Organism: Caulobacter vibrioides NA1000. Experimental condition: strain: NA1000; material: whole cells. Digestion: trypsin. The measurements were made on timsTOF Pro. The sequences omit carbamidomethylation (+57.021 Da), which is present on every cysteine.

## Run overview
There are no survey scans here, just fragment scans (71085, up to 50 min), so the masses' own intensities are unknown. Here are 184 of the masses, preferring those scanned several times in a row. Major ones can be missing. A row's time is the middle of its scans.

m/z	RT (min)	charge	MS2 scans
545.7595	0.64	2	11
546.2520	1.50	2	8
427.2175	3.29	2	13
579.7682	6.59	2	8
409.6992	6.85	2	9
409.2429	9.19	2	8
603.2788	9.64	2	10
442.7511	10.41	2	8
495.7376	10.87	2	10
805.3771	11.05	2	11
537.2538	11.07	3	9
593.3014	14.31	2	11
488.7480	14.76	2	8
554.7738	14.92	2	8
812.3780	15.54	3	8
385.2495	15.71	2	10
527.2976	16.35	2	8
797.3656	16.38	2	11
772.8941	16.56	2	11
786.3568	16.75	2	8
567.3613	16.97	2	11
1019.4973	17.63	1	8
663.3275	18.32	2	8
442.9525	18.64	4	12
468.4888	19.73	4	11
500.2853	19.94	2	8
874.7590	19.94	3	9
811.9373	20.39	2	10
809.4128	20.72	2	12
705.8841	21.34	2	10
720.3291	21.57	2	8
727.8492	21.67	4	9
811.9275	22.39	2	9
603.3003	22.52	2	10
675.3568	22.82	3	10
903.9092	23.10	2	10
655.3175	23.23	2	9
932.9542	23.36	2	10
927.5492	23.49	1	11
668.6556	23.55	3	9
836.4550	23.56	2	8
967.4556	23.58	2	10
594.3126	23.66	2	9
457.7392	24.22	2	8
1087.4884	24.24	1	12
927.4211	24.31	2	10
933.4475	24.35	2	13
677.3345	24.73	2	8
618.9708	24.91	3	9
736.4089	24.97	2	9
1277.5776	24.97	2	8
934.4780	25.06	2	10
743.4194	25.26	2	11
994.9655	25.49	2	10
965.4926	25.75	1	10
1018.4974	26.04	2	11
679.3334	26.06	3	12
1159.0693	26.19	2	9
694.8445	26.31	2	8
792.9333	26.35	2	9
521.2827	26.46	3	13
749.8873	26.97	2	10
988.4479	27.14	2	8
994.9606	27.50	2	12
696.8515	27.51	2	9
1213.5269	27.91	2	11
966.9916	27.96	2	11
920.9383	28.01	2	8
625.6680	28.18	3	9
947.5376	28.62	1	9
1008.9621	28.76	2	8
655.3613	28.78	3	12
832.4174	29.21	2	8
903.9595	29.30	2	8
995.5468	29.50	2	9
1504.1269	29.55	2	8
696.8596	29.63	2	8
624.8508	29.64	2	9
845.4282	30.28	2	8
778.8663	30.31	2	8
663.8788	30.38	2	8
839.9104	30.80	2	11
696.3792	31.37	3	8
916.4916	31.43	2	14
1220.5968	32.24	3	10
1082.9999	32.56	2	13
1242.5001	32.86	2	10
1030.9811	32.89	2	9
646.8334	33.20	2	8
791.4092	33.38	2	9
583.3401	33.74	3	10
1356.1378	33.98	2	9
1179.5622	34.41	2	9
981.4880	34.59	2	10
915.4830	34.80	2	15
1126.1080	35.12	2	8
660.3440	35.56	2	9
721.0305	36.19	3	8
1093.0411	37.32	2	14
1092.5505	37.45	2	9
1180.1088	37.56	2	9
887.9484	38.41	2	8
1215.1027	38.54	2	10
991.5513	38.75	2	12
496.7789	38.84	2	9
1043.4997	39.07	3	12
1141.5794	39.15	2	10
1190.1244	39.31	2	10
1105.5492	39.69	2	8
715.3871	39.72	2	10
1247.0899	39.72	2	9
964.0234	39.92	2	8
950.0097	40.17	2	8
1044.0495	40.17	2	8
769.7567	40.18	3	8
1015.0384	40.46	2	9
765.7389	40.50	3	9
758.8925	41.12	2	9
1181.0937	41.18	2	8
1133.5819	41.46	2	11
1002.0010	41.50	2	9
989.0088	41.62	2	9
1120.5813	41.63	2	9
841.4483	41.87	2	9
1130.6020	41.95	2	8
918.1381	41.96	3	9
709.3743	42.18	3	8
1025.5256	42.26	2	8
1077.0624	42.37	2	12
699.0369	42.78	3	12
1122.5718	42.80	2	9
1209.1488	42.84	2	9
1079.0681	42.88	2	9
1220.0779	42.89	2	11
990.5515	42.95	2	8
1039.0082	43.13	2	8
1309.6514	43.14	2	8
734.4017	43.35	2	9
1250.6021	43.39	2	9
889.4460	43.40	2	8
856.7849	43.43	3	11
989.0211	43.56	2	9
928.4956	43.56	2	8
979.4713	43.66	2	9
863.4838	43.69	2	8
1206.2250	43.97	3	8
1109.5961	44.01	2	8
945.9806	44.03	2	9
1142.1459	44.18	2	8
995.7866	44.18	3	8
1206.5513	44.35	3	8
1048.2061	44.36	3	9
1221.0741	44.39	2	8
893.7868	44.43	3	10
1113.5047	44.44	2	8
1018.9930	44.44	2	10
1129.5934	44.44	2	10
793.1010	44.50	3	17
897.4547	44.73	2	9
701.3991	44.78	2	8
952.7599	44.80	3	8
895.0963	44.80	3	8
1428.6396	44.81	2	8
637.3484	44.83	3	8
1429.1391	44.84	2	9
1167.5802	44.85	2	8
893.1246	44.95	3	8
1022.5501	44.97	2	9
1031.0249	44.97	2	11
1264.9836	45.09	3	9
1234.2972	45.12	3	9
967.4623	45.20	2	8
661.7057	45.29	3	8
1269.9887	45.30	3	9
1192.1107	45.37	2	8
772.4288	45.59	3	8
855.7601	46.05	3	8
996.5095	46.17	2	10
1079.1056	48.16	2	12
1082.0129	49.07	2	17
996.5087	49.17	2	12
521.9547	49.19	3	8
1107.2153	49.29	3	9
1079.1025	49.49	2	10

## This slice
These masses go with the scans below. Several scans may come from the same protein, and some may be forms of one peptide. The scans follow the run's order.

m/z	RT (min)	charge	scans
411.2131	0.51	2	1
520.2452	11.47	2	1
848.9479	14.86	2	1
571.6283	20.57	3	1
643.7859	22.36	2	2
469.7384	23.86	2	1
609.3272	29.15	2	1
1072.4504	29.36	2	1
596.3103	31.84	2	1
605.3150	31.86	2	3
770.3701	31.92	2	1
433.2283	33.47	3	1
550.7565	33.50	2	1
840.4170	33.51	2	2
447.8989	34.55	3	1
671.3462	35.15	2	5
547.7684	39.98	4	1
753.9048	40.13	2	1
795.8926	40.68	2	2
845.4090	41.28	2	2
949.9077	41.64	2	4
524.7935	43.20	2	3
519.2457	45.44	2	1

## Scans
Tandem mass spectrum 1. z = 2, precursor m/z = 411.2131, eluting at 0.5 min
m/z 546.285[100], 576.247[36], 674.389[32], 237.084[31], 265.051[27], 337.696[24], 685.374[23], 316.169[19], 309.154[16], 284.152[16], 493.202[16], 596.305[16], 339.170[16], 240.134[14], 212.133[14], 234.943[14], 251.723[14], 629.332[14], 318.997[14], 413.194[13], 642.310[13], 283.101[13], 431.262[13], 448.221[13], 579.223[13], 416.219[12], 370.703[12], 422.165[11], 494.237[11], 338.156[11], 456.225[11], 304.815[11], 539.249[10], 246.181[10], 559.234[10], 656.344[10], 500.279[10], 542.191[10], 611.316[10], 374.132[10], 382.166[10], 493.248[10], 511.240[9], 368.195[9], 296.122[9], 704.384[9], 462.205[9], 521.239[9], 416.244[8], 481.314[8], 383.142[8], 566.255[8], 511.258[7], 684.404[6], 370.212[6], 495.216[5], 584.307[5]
ID: M[Oxidation]KDANVK
Estimated confidence: confident
Runners-up: none
Explained peaks:
y2 246.181
y4 431.262
y5 546.285
y6 674.389
y6^2 337.696
b4 462.205
b5 576.247
b6^2 338.156
b3-NH3 374.132
b6-CH4SO 611.316

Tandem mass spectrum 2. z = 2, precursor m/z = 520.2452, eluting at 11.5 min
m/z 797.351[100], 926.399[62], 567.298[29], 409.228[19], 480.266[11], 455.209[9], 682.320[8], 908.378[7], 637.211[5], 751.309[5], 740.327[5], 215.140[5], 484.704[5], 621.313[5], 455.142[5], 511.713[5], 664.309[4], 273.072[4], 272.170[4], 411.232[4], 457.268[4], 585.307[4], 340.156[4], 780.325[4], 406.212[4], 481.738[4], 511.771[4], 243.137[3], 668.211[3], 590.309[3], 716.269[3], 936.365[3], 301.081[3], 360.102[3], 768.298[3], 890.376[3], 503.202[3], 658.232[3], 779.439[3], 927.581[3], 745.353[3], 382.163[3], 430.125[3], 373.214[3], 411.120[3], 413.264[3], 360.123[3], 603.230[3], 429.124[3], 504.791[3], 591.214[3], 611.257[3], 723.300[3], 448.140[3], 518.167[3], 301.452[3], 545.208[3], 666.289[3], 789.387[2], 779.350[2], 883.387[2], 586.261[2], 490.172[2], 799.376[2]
ID: LEDDSAHPR
Estimated confidence: confident
Runners-up: none
Explained peaks:
y2 272.170
y3 409.228
y4 480.266
y5 567.298
y6 682.320
y7 797.351
y8 926.399
b2 243.137
y6-H2O 664.309
y7-H2O 779.350
y7-NH3 780.325
y8-H2O 908.378
b3-H2O 340.156
a2 215.140
internal EDD 360.102

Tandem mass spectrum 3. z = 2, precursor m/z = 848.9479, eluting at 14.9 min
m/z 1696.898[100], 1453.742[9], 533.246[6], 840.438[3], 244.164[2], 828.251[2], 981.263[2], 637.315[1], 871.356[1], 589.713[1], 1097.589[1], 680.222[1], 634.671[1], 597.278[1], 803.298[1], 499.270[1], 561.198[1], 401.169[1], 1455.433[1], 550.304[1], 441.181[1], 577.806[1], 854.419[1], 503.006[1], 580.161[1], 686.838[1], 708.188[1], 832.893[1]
ID: TAANNKGPTVVERDPK
Estimated confidence: possible
Runners-up: none
Explained peaks:
y2 244.164
y10 1097.589
b14 1453.742
precursor-NH3^2 840.438
precursor 1696.898

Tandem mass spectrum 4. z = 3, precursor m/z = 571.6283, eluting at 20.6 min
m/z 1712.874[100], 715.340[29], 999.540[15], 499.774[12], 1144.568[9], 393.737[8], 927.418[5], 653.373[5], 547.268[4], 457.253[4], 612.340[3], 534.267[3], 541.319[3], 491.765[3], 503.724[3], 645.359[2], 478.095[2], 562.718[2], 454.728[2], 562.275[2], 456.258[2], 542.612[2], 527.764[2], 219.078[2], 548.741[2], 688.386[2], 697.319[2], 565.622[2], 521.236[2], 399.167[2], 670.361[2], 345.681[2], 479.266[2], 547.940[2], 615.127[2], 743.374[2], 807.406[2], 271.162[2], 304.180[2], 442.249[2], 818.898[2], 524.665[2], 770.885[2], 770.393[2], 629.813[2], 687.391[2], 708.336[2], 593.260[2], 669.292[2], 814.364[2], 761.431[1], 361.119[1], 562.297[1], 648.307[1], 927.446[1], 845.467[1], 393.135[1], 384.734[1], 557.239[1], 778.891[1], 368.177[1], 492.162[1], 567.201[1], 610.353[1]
ID: ARLDSGDPDVEAGVRR
Estimated confidence: probable
Runners-up: none
Explained peaks:
y6 687.391
y7^2 393.737
y9^2 499.774
y14^2 743.374
b4 456.258
b7 715.340
b9 927.418
y5-NH3 541.319
y5-NH3^2 271.162
y6-NH3 670.361
y7-H2O^2 384.734
precursor-H2O^3 565.622
precursor 1712.874

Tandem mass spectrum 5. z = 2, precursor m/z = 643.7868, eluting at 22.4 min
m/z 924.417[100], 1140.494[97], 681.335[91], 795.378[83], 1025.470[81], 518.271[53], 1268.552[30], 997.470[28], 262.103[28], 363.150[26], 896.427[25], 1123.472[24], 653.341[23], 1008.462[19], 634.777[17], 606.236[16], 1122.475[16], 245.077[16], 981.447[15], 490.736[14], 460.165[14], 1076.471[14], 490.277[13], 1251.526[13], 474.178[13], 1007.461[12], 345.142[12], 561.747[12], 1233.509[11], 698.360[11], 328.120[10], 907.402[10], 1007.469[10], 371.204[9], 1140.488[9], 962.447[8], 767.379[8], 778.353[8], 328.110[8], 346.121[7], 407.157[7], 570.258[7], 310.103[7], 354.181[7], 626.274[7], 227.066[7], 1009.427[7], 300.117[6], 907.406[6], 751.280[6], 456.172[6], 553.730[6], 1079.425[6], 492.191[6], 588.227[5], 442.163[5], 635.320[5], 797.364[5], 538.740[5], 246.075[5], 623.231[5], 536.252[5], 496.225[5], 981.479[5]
ID: VRDFYNETDQ
Estimated confidence: confident
Runners-up: none
Explained peaks:
y2 262.103
y3 363.150
y4 492.191
y5 606.236
b3 371.204
b4 518.271
b5 681.335
b6 795.378
b7 924.417
b8 1025.470
b9 1140.494
y2-NH3 245.077
y3-H2O 345.142
y3-NH3 346.121
y4-H2O 474.178
y5-H2O 588.227
b3-NH3 354.181
b6-NH3 778.353
b8-H2O 1007.461
b9-H2O 1122.475
b9-NH3 1123.472
b9-H2O^2 561.747
a4 490.277
a5 653.341
a6 767.379
a7 896.427
a8 997.470
precursor-H2O^2 634.777
internal YNE 407.157
internal NETD 460.165

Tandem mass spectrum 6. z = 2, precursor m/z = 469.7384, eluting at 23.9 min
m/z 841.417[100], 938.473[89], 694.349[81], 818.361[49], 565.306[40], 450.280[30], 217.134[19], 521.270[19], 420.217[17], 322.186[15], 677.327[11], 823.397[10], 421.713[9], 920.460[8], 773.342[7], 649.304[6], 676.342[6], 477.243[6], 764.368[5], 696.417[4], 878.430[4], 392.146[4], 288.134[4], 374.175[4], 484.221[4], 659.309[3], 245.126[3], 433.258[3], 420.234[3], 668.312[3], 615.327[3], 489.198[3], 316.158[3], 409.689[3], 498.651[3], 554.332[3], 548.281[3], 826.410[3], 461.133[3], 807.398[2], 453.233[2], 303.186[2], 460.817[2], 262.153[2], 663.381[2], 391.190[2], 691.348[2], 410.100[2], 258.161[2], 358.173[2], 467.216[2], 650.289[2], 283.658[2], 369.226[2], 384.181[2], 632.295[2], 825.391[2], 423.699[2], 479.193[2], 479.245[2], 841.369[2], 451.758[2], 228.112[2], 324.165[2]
ID: PFEDKFR
Estimated confidence: confident
Runners-up: none
Explained peaks:
y2 322.186
y3 450.280
y4 565.306
y5 694.349
y6 841.417
b2 245.126
b4 489.198
y3-NH3 433.258
y4-NH3 548.281
y5-H2O 676.342
y5-NH3 677.327
a2 217.134
precursor 938.473
internal FED 392.146

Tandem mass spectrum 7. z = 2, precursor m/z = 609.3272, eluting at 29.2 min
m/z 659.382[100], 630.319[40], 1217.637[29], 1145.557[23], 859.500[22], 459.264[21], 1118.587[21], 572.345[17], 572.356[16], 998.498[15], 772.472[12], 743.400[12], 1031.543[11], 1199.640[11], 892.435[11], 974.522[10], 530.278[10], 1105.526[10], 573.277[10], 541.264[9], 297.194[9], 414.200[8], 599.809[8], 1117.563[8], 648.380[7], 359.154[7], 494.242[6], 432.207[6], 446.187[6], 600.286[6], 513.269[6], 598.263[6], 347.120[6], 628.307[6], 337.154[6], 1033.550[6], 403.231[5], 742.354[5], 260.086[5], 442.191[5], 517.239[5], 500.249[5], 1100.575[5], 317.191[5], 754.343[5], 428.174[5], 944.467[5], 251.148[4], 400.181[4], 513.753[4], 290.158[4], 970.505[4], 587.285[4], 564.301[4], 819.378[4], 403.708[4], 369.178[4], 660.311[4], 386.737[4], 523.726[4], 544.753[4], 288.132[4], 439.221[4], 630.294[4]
ID: VSGDSISLGQVR
Estimated confidence: confident
Runners-up: none
Explained peaks:
y4 459.264
y5 572.356
y6 659.382
y7 772.472
y7^2 386.737
y8 859.500
y9 974.522
y10 1031.543
y11 1118.587
b4 359.154
b5 446.187
b10 944.467
y11-H2O 1100.575
b5-H2O 428.174
b6-H2O 541.264
internal SGD 260.086
internal SGDS 347.120

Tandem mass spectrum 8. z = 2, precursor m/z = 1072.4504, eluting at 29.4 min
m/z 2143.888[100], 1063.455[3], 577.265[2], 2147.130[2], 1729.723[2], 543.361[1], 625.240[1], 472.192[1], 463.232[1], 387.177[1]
ID: GGGGWGGGGGGGFSGGGGSFGGGGSSGR
Estimated confidence: possible
Runners-up: none
Explained peaks:
y5 463.232
y7 577.265
y23 1729.723
b6 472.192
b9-H2O 625.240
precursor-H2O^2 1063.455
precursor 2143.888

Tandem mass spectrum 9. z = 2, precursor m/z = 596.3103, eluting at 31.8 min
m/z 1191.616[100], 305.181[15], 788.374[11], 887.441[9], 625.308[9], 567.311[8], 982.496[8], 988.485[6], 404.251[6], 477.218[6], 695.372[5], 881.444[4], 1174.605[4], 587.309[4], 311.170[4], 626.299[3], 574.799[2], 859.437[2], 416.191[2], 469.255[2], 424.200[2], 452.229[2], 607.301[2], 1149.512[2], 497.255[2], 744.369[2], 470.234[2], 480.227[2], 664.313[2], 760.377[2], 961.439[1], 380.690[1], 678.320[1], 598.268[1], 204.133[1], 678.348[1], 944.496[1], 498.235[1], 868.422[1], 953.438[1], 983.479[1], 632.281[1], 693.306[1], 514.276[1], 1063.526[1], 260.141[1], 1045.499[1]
ID: not identified

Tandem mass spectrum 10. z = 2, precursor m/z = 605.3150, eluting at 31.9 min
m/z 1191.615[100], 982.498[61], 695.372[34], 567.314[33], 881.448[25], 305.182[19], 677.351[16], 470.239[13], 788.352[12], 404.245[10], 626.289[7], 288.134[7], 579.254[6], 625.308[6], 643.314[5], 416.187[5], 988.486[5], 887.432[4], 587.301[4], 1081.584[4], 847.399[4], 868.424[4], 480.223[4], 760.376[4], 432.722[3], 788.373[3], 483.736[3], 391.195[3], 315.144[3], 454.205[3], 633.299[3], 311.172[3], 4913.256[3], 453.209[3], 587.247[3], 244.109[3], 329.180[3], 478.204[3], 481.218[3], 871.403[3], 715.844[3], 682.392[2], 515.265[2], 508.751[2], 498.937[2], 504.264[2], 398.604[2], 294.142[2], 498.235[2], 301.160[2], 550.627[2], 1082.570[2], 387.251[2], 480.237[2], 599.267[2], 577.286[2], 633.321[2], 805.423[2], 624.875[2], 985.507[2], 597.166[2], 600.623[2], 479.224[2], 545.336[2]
ID: QVTWQYVTGK
Estimated confidence: confident
Runners-up: none
Explained peaks:
y3 305.182
y4 404.245
y5 567.314
y6 695.372
y7 881.448
y8 982.498
y9 1081.584
b3 329.180
b4 515.265
b5 643.314
y6-H2O 677.351
y7-NH3^2 432.722
b3-H2O 311.172
b4-NH3 498.235
b5-H2O 625.308
b5-NH3 626.289
b6-H2O 788.373
b7-H2O 887.432
b8-H2O 988.486
internal TW 288.134
internal WQ 315.144
internal QYV 391.195
internal TWQY 579.254

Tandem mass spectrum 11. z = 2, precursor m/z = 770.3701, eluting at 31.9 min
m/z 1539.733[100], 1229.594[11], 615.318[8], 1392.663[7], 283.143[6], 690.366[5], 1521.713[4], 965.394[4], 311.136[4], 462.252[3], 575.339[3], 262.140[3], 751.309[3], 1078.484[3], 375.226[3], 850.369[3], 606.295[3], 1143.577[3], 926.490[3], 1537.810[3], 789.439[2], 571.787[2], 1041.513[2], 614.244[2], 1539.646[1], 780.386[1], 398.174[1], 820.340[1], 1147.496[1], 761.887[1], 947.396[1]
ID: FYSTDHVDISLDK
Estimated confidence: confident
Runners-up: none
Explained peaks:
y2 262.140
y3 375.226
y4 462.252
y5 575.339
y6 690.366
y7 789.439
y8 926.490
y9 1041.513
y10^2 571.787
y11 1229.594
y12 1392.663
b2 311.136
b3 398.174
b5 614.244
b6 751.309
b7 850.369
b8 965.394
b9 1078.484
y11-H2O^2 606.295
b8-H2O 947.396
b10-H2O 1147.496
a2 283.143
precursor 1539.733

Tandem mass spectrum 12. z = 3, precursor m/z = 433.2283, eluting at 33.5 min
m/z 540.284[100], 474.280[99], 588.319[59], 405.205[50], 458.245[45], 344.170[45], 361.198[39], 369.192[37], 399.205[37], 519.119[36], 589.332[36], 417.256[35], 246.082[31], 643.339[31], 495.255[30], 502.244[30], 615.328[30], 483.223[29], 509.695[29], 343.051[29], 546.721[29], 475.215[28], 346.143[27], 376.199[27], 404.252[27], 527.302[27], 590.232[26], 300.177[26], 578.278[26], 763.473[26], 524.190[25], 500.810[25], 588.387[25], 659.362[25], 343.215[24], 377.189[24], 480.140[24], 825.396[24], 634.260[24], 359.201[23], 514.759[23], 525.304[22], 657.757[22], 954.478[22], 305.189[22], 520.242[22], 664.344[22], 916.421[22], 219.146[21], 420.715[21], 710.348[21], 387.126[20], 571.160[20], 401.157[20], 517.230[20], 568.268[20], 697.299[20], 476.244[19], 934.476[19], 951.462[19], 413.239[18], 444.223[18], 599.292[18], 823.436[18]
ID: AFKEYANLWR
Estimated confidence: confident
Runners-up: none
Explained peaks:
y2 361.198
y3 474.280
y4 588.319
y5 659.362
y7 951.462
y8^2 540.284
b4 476.244
b6 710.348
y2-NH3 344.170
b4-H2O 458.245

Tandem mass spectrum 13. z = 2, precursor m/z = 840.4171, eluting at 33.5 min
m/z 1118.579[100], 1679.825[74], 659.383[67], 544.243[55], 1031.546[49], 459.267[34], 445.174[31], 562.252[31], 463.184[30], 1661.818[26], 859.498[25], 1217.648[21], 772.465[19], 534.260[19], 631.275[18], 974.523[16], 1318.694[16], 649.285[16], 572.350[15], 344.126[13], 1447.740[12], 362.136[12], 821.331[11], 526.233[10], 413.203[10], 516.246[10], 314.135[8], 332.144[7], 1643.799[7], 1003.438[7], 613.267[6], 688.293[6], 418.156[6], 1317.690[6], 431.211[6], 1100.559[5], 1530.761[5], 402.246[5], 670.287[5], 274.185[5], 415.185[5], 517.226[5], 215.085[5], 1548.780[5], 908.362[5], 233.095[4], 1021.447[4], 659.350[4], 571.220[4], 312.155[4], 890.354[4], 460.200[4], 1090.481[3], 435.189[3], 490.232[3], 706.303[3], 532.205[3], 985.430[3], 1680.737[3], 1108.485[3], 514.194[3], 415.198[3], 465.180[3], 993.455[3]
Compared with scan 7, the neutral mass is about 462.18 Da heavier. Recurring here: that scan's y4, y5, y6, y7, y8, y9, y10 and y11. Shifted by that mass: scan 7's b4 to 821.331 (b8 here), b5 to 908.362 (b9 here).
ID: MTETVSGDSISLGQVR
Estimated confidence: confident
Runners-up: none
Explained peaks:
y2 274.185
y3 402.246
y4 459.267
y5 572.350
y6 659.383
y7 772.465
y8 859.498
y9 974.523
y10 1031.546
y11 1118.579
y12 1217.648
y13 1318.694
y14 1447.740
y15 1548.780
b2 233.095
b3 362.136
b4 463.184
b5 562.252
b6 649.285
b7 706.303
b8 821.331
b9 908.362
b10 1021.447
b11 1108.485
y11-H2O 1100.559
y15-H2O 1530.761
b2-H2O 215.085
b3-H2O 344.126
b4-H2O 445.174
b5-H2O 544.243
b6-H2O 631.275
b7-H2O 688.293
b9-H2O 890.354
b10-H2O 1003.438
b11-H2O 1090.481
a4 435.189
a5 534.260
a10 993.455
precursor 1679.825
internal TET-H2O 314.135
internal TET 332.144
internal TETV 431.211

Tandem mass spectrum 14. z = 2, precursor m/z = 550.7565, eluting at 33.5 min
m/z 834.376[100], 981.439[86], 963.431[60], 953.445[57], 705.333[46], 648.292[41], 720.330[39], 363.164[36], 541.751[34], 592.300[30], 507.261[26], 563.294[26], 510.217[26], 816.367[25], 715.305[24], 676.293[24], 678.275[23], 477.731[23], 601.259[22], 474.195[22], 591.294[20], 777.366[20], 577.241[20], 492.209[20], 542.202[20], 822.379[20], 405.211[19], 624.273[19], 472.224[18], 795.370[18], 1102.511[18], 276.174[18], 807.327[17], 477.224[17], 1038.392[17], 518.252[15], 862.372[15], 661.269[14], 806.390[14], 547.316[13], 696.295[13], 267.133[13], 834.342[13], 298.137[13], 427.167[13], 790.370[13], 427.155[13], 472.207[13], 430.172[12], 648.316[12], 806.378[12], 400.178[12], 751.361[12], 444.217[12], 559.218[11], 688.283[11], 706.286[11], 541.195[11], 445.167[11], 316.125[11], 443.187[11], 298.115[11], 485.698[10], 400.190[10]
ID: FKEWEGGFT
Estimated confidence: confident
Runners-up: none
Explained peaks:
y2 267.133
y5 510.217
y6 696.295
y8 953.445
y8^2 477.224
b2 276.174
b3 405.211
b4 591.294
b5 720.330
b6 777.366
b7 834.376
b8 981.439
y4-H2O 363.164
y5-H2O 492.209
y6-H2O 678.275
y7-H2O 807.327
b7-H2O 816.367
b8-H2O 963.431
a4 563.294
a7 806.378
precursor-H2O^2 541.751
internal WEGG 430.172
internal EWE 445.167

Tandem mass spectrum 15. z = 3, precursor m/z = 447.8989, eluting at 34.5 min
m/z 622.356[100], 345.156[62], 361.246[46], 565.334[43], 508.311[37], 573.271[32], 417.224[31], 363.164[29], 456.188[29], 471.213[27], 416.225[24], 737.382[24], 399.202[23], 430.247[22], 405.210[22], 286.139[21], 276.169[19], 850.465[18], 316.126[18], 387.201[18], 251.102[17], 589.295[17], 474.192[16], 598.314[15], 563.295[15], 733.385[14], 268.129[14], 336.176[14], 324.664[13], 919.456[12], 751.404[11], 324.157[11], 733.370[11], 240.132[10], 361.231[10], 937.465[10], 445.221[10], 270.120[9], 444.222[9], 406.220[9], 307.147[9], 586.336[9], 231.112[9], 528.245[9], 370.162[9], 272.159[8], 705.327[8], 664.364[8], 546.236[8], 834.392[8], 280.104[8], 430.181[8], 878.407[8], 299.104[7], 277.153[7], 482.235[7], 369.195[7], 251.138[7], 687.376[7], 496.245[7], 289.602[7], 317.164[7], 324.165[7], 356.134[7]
Against scan 14, the neutral mass is about 241.18 Da heavier. Shared peaks include scan 14's b2, b3 and b7. Shifted by that mass: scan 14's y2 to 508.311 (y4 here), y5 to 751.404 (y7 here), y6 to 937.465 (y8 here).
ID: FKEWEGGFTIK
Estimated confidence: confident
Runners-up: none
Explained peaks:
y3 361.246
y4 508.311
y5 565.334
y6 622.356
y7 751.404
y8 937.465
b2 276.169
b3 405.210
b7 834.392
y7-H2O 733.385
y8-H2O 919.456
b3-H2O 387.201
b4-H2O 573.271
b10-H2O^2 589.295
internal GGFT 363.164
internal KEW 444.222

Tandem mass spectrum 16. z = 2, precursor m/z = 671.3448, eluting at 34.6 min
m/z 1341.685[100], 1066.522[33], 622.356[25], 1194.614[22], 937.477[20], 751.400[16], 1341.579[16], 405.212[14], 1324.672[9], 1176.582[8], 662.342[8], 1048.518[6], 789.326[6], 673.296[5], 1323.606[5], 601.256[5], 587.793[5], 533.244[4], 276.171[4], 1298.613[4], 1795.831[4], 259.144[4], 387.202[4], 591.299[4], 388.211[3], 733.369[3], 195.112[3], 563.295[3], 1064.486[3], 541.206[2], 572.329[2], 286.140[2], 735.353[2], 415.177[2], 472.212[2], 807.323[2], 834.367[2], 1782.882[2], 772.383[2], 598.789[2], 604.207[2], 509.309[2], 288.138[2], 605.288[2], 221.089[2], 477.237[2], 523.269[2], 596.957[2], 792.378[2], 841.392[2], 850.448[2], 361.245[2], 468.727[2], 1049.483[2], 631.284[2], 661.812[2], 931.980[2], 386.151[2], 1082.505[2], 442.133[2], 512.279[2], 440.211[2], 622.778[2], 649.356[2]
Same neutral mass as scan 15, in a different charge state and at about the same time. Recurring here: that scan's b2, b3, y3, y6, y7 and y8.
ID: FKEWEGGFTIK
Estimated confidence: confident
Runners-up: none
Explained peaks:
y3 361.245
y6 622.356
y7 751.400
y8 937.477
y9 1066.522
y10 1194.614
b2 276.171
b3 405.212
b4 591.299
b9 1082.505
y9-H2O 1048.518
y9-NH3 1049.483
b2-NH3 259.144
b3-H2O 387.202
b9-H2O 1064.486
b9-NH3^2 533.244
a4 563.295
precursor-H2O^2 662.342
precursor 1341.685

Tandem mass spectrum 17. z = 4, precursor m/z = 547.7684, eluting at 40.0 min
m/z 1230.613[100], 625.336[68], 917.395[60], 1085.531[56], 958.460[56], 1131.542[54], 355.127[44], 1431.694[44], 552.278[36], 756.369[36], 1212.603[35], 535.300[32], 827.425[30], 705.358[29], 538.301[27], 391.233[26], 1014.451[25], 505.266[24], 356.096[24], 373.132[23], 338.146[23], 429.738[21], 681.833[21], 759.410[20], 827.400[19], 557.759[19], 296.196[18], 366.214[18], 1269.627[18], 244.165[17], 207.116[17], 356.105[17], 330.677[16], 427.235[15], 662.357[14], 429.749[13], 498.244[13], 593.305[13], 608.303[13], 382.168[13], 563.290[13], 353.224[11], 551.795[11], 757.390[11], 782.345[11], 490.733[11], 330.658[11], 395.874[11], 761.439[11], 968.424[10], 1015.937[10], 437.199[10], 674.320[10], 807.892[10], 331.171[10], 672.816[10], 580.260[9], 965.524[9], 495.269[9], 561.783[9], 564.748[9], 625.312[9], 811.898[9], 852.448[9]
ID: QEDPKAEHPVVMAMSFFPK
Estimated confidence: confident
Runners-up: none
Explained peaks:
y2 244.165
y3 391.233
y4 538.301
y5 625.336
y6 756.369
y7 827.400
y8 958.460
b3 373.132
b10 1131.542
b11 1230.613
y5-NH3 608.303
b3-H2O 355.127
b3-NH3 356.105
b8-H2O 917.395
b9-H2O 1014.451
b10-NH3^2 557.759
b11-H2O 1212.603
b12-NH3^2 672.816
internal PVV 296.196
internal AEH 338.146
internal PVVM 427.235
internal PKAEH 563.290

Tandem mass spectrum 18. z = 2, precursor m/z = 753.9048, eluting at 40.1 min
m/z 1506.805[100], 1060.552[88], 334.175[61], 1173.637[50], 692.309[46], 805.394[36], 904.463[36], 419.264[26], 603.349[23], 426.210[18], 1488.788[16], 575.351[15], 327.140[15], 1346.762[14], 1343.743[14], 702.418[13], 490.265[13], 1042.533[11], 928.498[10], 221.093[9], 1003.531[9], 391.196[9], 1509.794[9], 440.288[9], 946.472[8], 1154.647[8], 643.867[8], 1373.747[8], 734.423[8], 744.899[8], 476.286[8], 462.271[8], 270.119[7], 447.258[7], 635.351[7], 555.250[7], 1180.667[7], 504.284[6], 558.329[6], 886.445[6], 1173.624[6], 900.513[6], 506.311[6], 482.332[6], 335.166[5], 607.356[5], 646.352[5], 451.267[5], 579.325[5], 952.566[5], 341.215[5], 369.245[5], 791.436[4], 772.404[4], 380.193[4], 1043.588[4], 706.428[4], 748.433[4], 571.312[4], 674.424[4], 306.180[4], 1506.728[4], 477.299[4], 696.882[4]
ID: YGLIGVVIHEVGHN
Estimated confidence: confident
Runners-up: none
Explained peaks:
y2 270.119
y3 327.140
y4 426.210
y5 555.250
y6 692.309
y7 805.394
y8 904.463
y9 1003.531
y10 1060.552
y11 1173.637
y12^2 643.867
y13 1343.743
b2 221.093
b3 334.175
b4 447.258
b5 504.284
b6 603.349
b7 702.418
b9 952.566
b11 1180.667
y8-H2O 886.445
y10-H2O 1042.533
y12-NH3^2 635.351
a3 306.180
a4 419.264
a5 476.286
a6 575.351
a7 674.424
precursor-H2O^2 744.899
precursor 1506.805
internal IHE 380.193

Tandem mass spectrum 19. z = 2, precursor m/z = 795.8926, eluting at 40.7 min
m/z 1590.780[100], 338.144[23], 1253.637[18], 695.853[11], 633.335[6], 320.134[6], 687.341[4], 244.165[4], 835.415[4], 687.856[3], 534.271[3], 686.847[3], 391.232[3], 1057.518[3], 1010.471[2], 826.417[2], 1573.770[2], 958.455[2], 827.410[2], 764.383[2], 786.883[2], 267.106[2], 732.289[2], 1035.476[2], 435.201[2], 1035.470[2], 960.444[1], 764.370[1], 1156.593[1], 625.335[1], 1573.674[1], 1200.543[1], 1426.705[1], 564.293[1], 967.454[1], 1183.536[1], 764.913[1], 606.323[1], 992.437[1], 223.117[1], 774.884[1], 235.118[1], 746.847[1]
Against scan 17, the neutral mass is about 597.27 Da lighter. The peaks in common include that scan's y2, y3, y5, y7 and y8. Moved by the same mass: scan 17's b10 to 534.271 (b5 here), b11 to 633.335 (b6 here).
ID: AEHPVVMAMSFFPK
Estimated confidence: confident
Runners-up: none
Explained peaks:
y2 244.165
y3 391.232
y5 625.335
y7 827.410
y8 958.455
y9 1057.518
y10 1156.593
y11 1253.637
y12^2 695.853
b3 338.144
b4 435.201
b5 534.271
b6 633.335
b7 764.370
b8 835.415
b11 1200.543
y12-H2O^2 686.847
y12-NH3^2 687.341
b3-H2O 320.134
b10-H2O 1035.476
precursor-H2O^2 786.883
precursor 1590.780
internal HP 235.118
internal EH 267.106

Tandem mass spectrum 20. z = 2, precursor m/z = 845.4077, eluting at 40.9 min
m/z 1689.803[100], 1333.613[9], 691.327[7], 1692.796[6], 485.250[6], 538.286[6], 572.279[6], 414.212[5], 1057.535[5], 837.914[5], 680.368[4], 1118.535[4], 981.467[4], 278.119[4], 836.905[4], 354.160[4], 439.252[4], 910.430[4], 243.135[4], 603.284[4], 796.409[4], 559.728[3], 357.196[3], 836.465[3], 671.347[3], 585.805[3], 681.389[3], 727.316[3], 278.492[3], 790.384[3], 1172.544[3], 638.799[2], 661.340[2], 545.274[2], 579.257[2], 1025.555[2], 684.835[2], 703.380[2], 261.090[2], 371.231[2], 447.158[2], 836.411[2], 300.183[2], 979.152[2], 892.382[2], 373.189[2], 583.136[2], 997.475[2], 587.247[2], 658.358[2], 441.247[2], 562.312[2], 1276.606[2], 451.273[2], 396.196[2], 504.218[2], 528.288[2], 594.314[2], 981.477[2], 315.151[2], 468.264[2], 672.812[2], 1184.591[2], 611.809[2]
ID: GIWGASHADDTQYLR
Estimated confidence: probable
Runners-up: none
Explained peaks:
y3 451.273
y5 680.368
y7 910.430
y8 981.467
y9 1118.535
y10^2 603.284
y11 1276.606
y11^2 638.799
y12 1333.613
b3 357.196
b4 414.212
b5 485.250
b6 572.279
b4-H2O 396.196
b7-H2O 691.327
precursor-H2O^2 836.411
precursor-NH3^2 836.905
precursor 1689.803

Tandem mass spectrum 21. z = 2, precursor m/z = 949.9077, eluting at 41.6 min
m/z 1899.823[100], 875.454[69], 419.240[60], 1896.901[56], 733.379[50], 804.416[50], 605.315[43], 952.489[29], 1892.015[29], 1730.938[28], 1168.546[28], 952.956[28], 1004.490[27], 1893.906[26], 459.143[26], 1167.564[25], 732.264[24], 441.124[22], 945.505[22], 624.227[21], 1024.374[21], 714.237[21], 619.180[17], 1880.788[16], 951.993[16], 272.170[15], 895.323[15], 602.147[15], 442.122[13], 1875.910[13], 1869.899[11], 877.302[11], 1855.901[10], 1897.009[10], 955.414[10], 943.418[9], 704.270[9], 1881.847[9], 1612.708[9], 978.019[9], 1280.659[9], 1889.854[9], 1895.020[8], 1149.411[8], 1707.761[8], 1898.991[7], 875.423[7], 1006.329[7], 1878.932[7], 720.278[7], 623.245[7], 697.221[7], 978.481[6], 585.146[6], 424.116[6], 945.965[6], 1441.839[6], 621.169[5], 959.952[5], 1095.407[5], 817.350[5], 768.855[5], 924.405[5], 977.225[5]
ID: GDDGNCIYEAAQWFPR
Estimated confidence: confident
Runners-up: none
Explained peaks:
y2 272.170
y3 419.240
y4 605.315
y5 733.379
y6 804.416
y7 875.454
y8 1004.490
y9 1167.564
y10 1280.659
b5 459.143
b6 619.180
b7 732.264
b8 895.323
b9 1024.374
b10 1095.407
y12-H2O^2 768.855
b5-NH3 442.122
b6-NH3 602.147
b8-H2O 877.302
b11-NH3 1149.411
a7 704.270

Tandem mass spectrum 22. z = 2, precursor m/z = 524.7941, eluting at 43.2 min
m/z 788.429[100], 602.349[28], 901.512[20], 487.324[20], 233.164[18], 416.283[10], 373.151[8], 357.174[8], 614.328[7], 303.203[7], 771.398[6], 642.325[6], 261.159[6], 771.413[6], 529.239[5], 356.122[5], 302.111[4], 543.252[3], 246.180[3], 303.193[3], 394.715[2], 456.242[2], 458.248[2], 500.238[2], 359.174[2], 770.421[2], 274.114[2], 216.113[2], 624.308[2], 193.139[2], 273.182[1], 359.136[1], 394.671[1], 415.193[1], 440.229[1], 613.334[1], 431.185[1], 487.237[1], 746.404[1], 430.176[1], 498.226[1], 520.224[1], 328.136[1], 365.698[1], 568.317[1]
ID: FIWDALGVK
Estimated confidence: confident
Runners-up: none
Explained peaks:
y2 246.180
y3 303.203
y4 416.283
y5 487.324
y6 602.349
y7 788.429
y7^2 394.715
y8 901.512
b2 261.159
y7-H2O 770.421
y7-NH3 771.398
a2 233.164
internal WD 302.111
internal DALG 357.174
internal WDA 373.151
internal IWD 415.193

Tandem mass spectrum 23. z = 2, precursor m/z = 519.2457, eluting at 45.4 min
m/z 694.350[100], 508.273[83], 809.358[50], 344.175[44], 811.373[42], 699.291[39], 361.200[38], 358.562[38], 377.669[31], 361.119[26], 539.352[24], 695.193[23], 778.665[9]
ID: DLDWFWR
Estimated confidence: confident
Runners-up: none
Explained peaks:
y2 361.200
y3 508.273
y4 694.350
y5 809.358
y2-NH3 344.175

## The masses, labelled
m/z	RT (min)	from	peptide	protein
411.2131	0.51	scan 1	M[Oxidation]KDANVK	Membrane alanine aminopeptidase (A0A0H3C5Y0)
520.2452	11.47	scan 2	LEDDSAHPR	kdpE
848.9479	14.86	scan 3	TAANNKGPTVVERDPK (uncertain)	Membrane alanine aminopeptidase (A0A0H3C5Y0), if the peptide is right
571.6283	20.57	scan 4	ARLDSGDPDVEAGVRR	Membrane alanine aminopeptidase (A0A0H3C5Y0)
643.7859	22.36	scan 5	VRDFYNETDQ	Membrane alanine aminopeptidase (A0A0H3C5Y0)
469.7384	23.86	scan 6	PFEDKFR	Membrane alanine aminopeptidase (A0A0H3C5Y0)
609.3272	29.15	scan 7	VSGDSISLGQVR	Membrane alanine aminopeptidase (A0A0H3C5Y0)
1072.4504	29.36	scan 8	GGGGWGGGGGGGFSGGGGSFGGGGSSGR (uncertain)	Repair PSII family protein (A0A0H3CDQ0), if the peptide is right
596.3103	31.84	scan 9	unknown	-
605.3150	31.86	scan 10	QVTWQYVTGK	Membrane alanine aminopeptidase (A0A0H3C5Y0)
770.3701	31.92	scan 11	FYSTDHVDISLDK	Membrane alanine aminopeptidase (A0A0H3C5Y0)
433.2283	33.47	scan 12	AFKEYANLWR	Membrane alanine aminopeptidase (A0A0H3C5Y0)
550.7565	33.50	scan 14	FKEWEGGFT	Membrane alanine aminopeptidase (A0A0H3C5Y0)
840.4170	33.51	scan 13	MTETVSGDSISLGQVR	Membrane alanine aminopeptidase (A0A0H3C5Y0)
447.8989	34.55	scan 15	FKEWEGGFTIK	Membrane alanine aminopeptidase (A0A0H3C5Y0)
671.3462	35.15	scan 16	FKEWEGGFTIK	Membrane alanine aminopeptidase (A0A0H3C5Y0)
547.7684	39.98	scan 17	QEDPKAEHPVVMAMSFFPK	Membrane alanine aminopeptidase (A0A0H3C5Y0)
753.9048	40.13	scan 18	YGLIGVVIHEVGHN	Membrane alanine aminopeptidase (A0A0H3C5Y0)
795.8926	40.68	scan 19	AEHPVVMAMSFFPK	Membrane alanine aminopeptidase (A0A0H3C5Y0)
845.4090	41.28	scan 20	GIWGASHADDTQYLR	kdpE
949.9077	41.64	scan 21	GDDGNCIYEAAQWFPR	Membrane alanine aminopeptidase (A0A0H3C5Y0)
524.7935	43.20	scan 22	FIWDALGVK	Membrane alanine aminopeptidase (A0A0H3C5Y0)
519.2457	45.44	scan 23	DLDWFWR	Membrane alanine aminopeptidase (A0A0H3C5Y0)

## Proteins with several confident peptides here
- Scans 1, 4, 5, 6, 7, 10, 11, 12, 13, 14, 15, 16, 17, 18, 19, 21, 22 and 23: 17 peptides of Membrane alanine aminopeptidase (CCNA_01202, A0A0H3C5Y0). These scans cover residues 36-42, 121-136, 141-151, 214-229, 340-367, 439-452, 548-557, 577-583, 586-598, 602-617, 644-653, 727-736 and 780-786 of its 807 residues. Scan 3 may belong here too.
- Scans 2 and 20: 2 peptides of Two-component response regulator kdpE (kdpE, A0A0H3C8M3). These scans cover residues 183-197 and 207-215 of its 232 residues.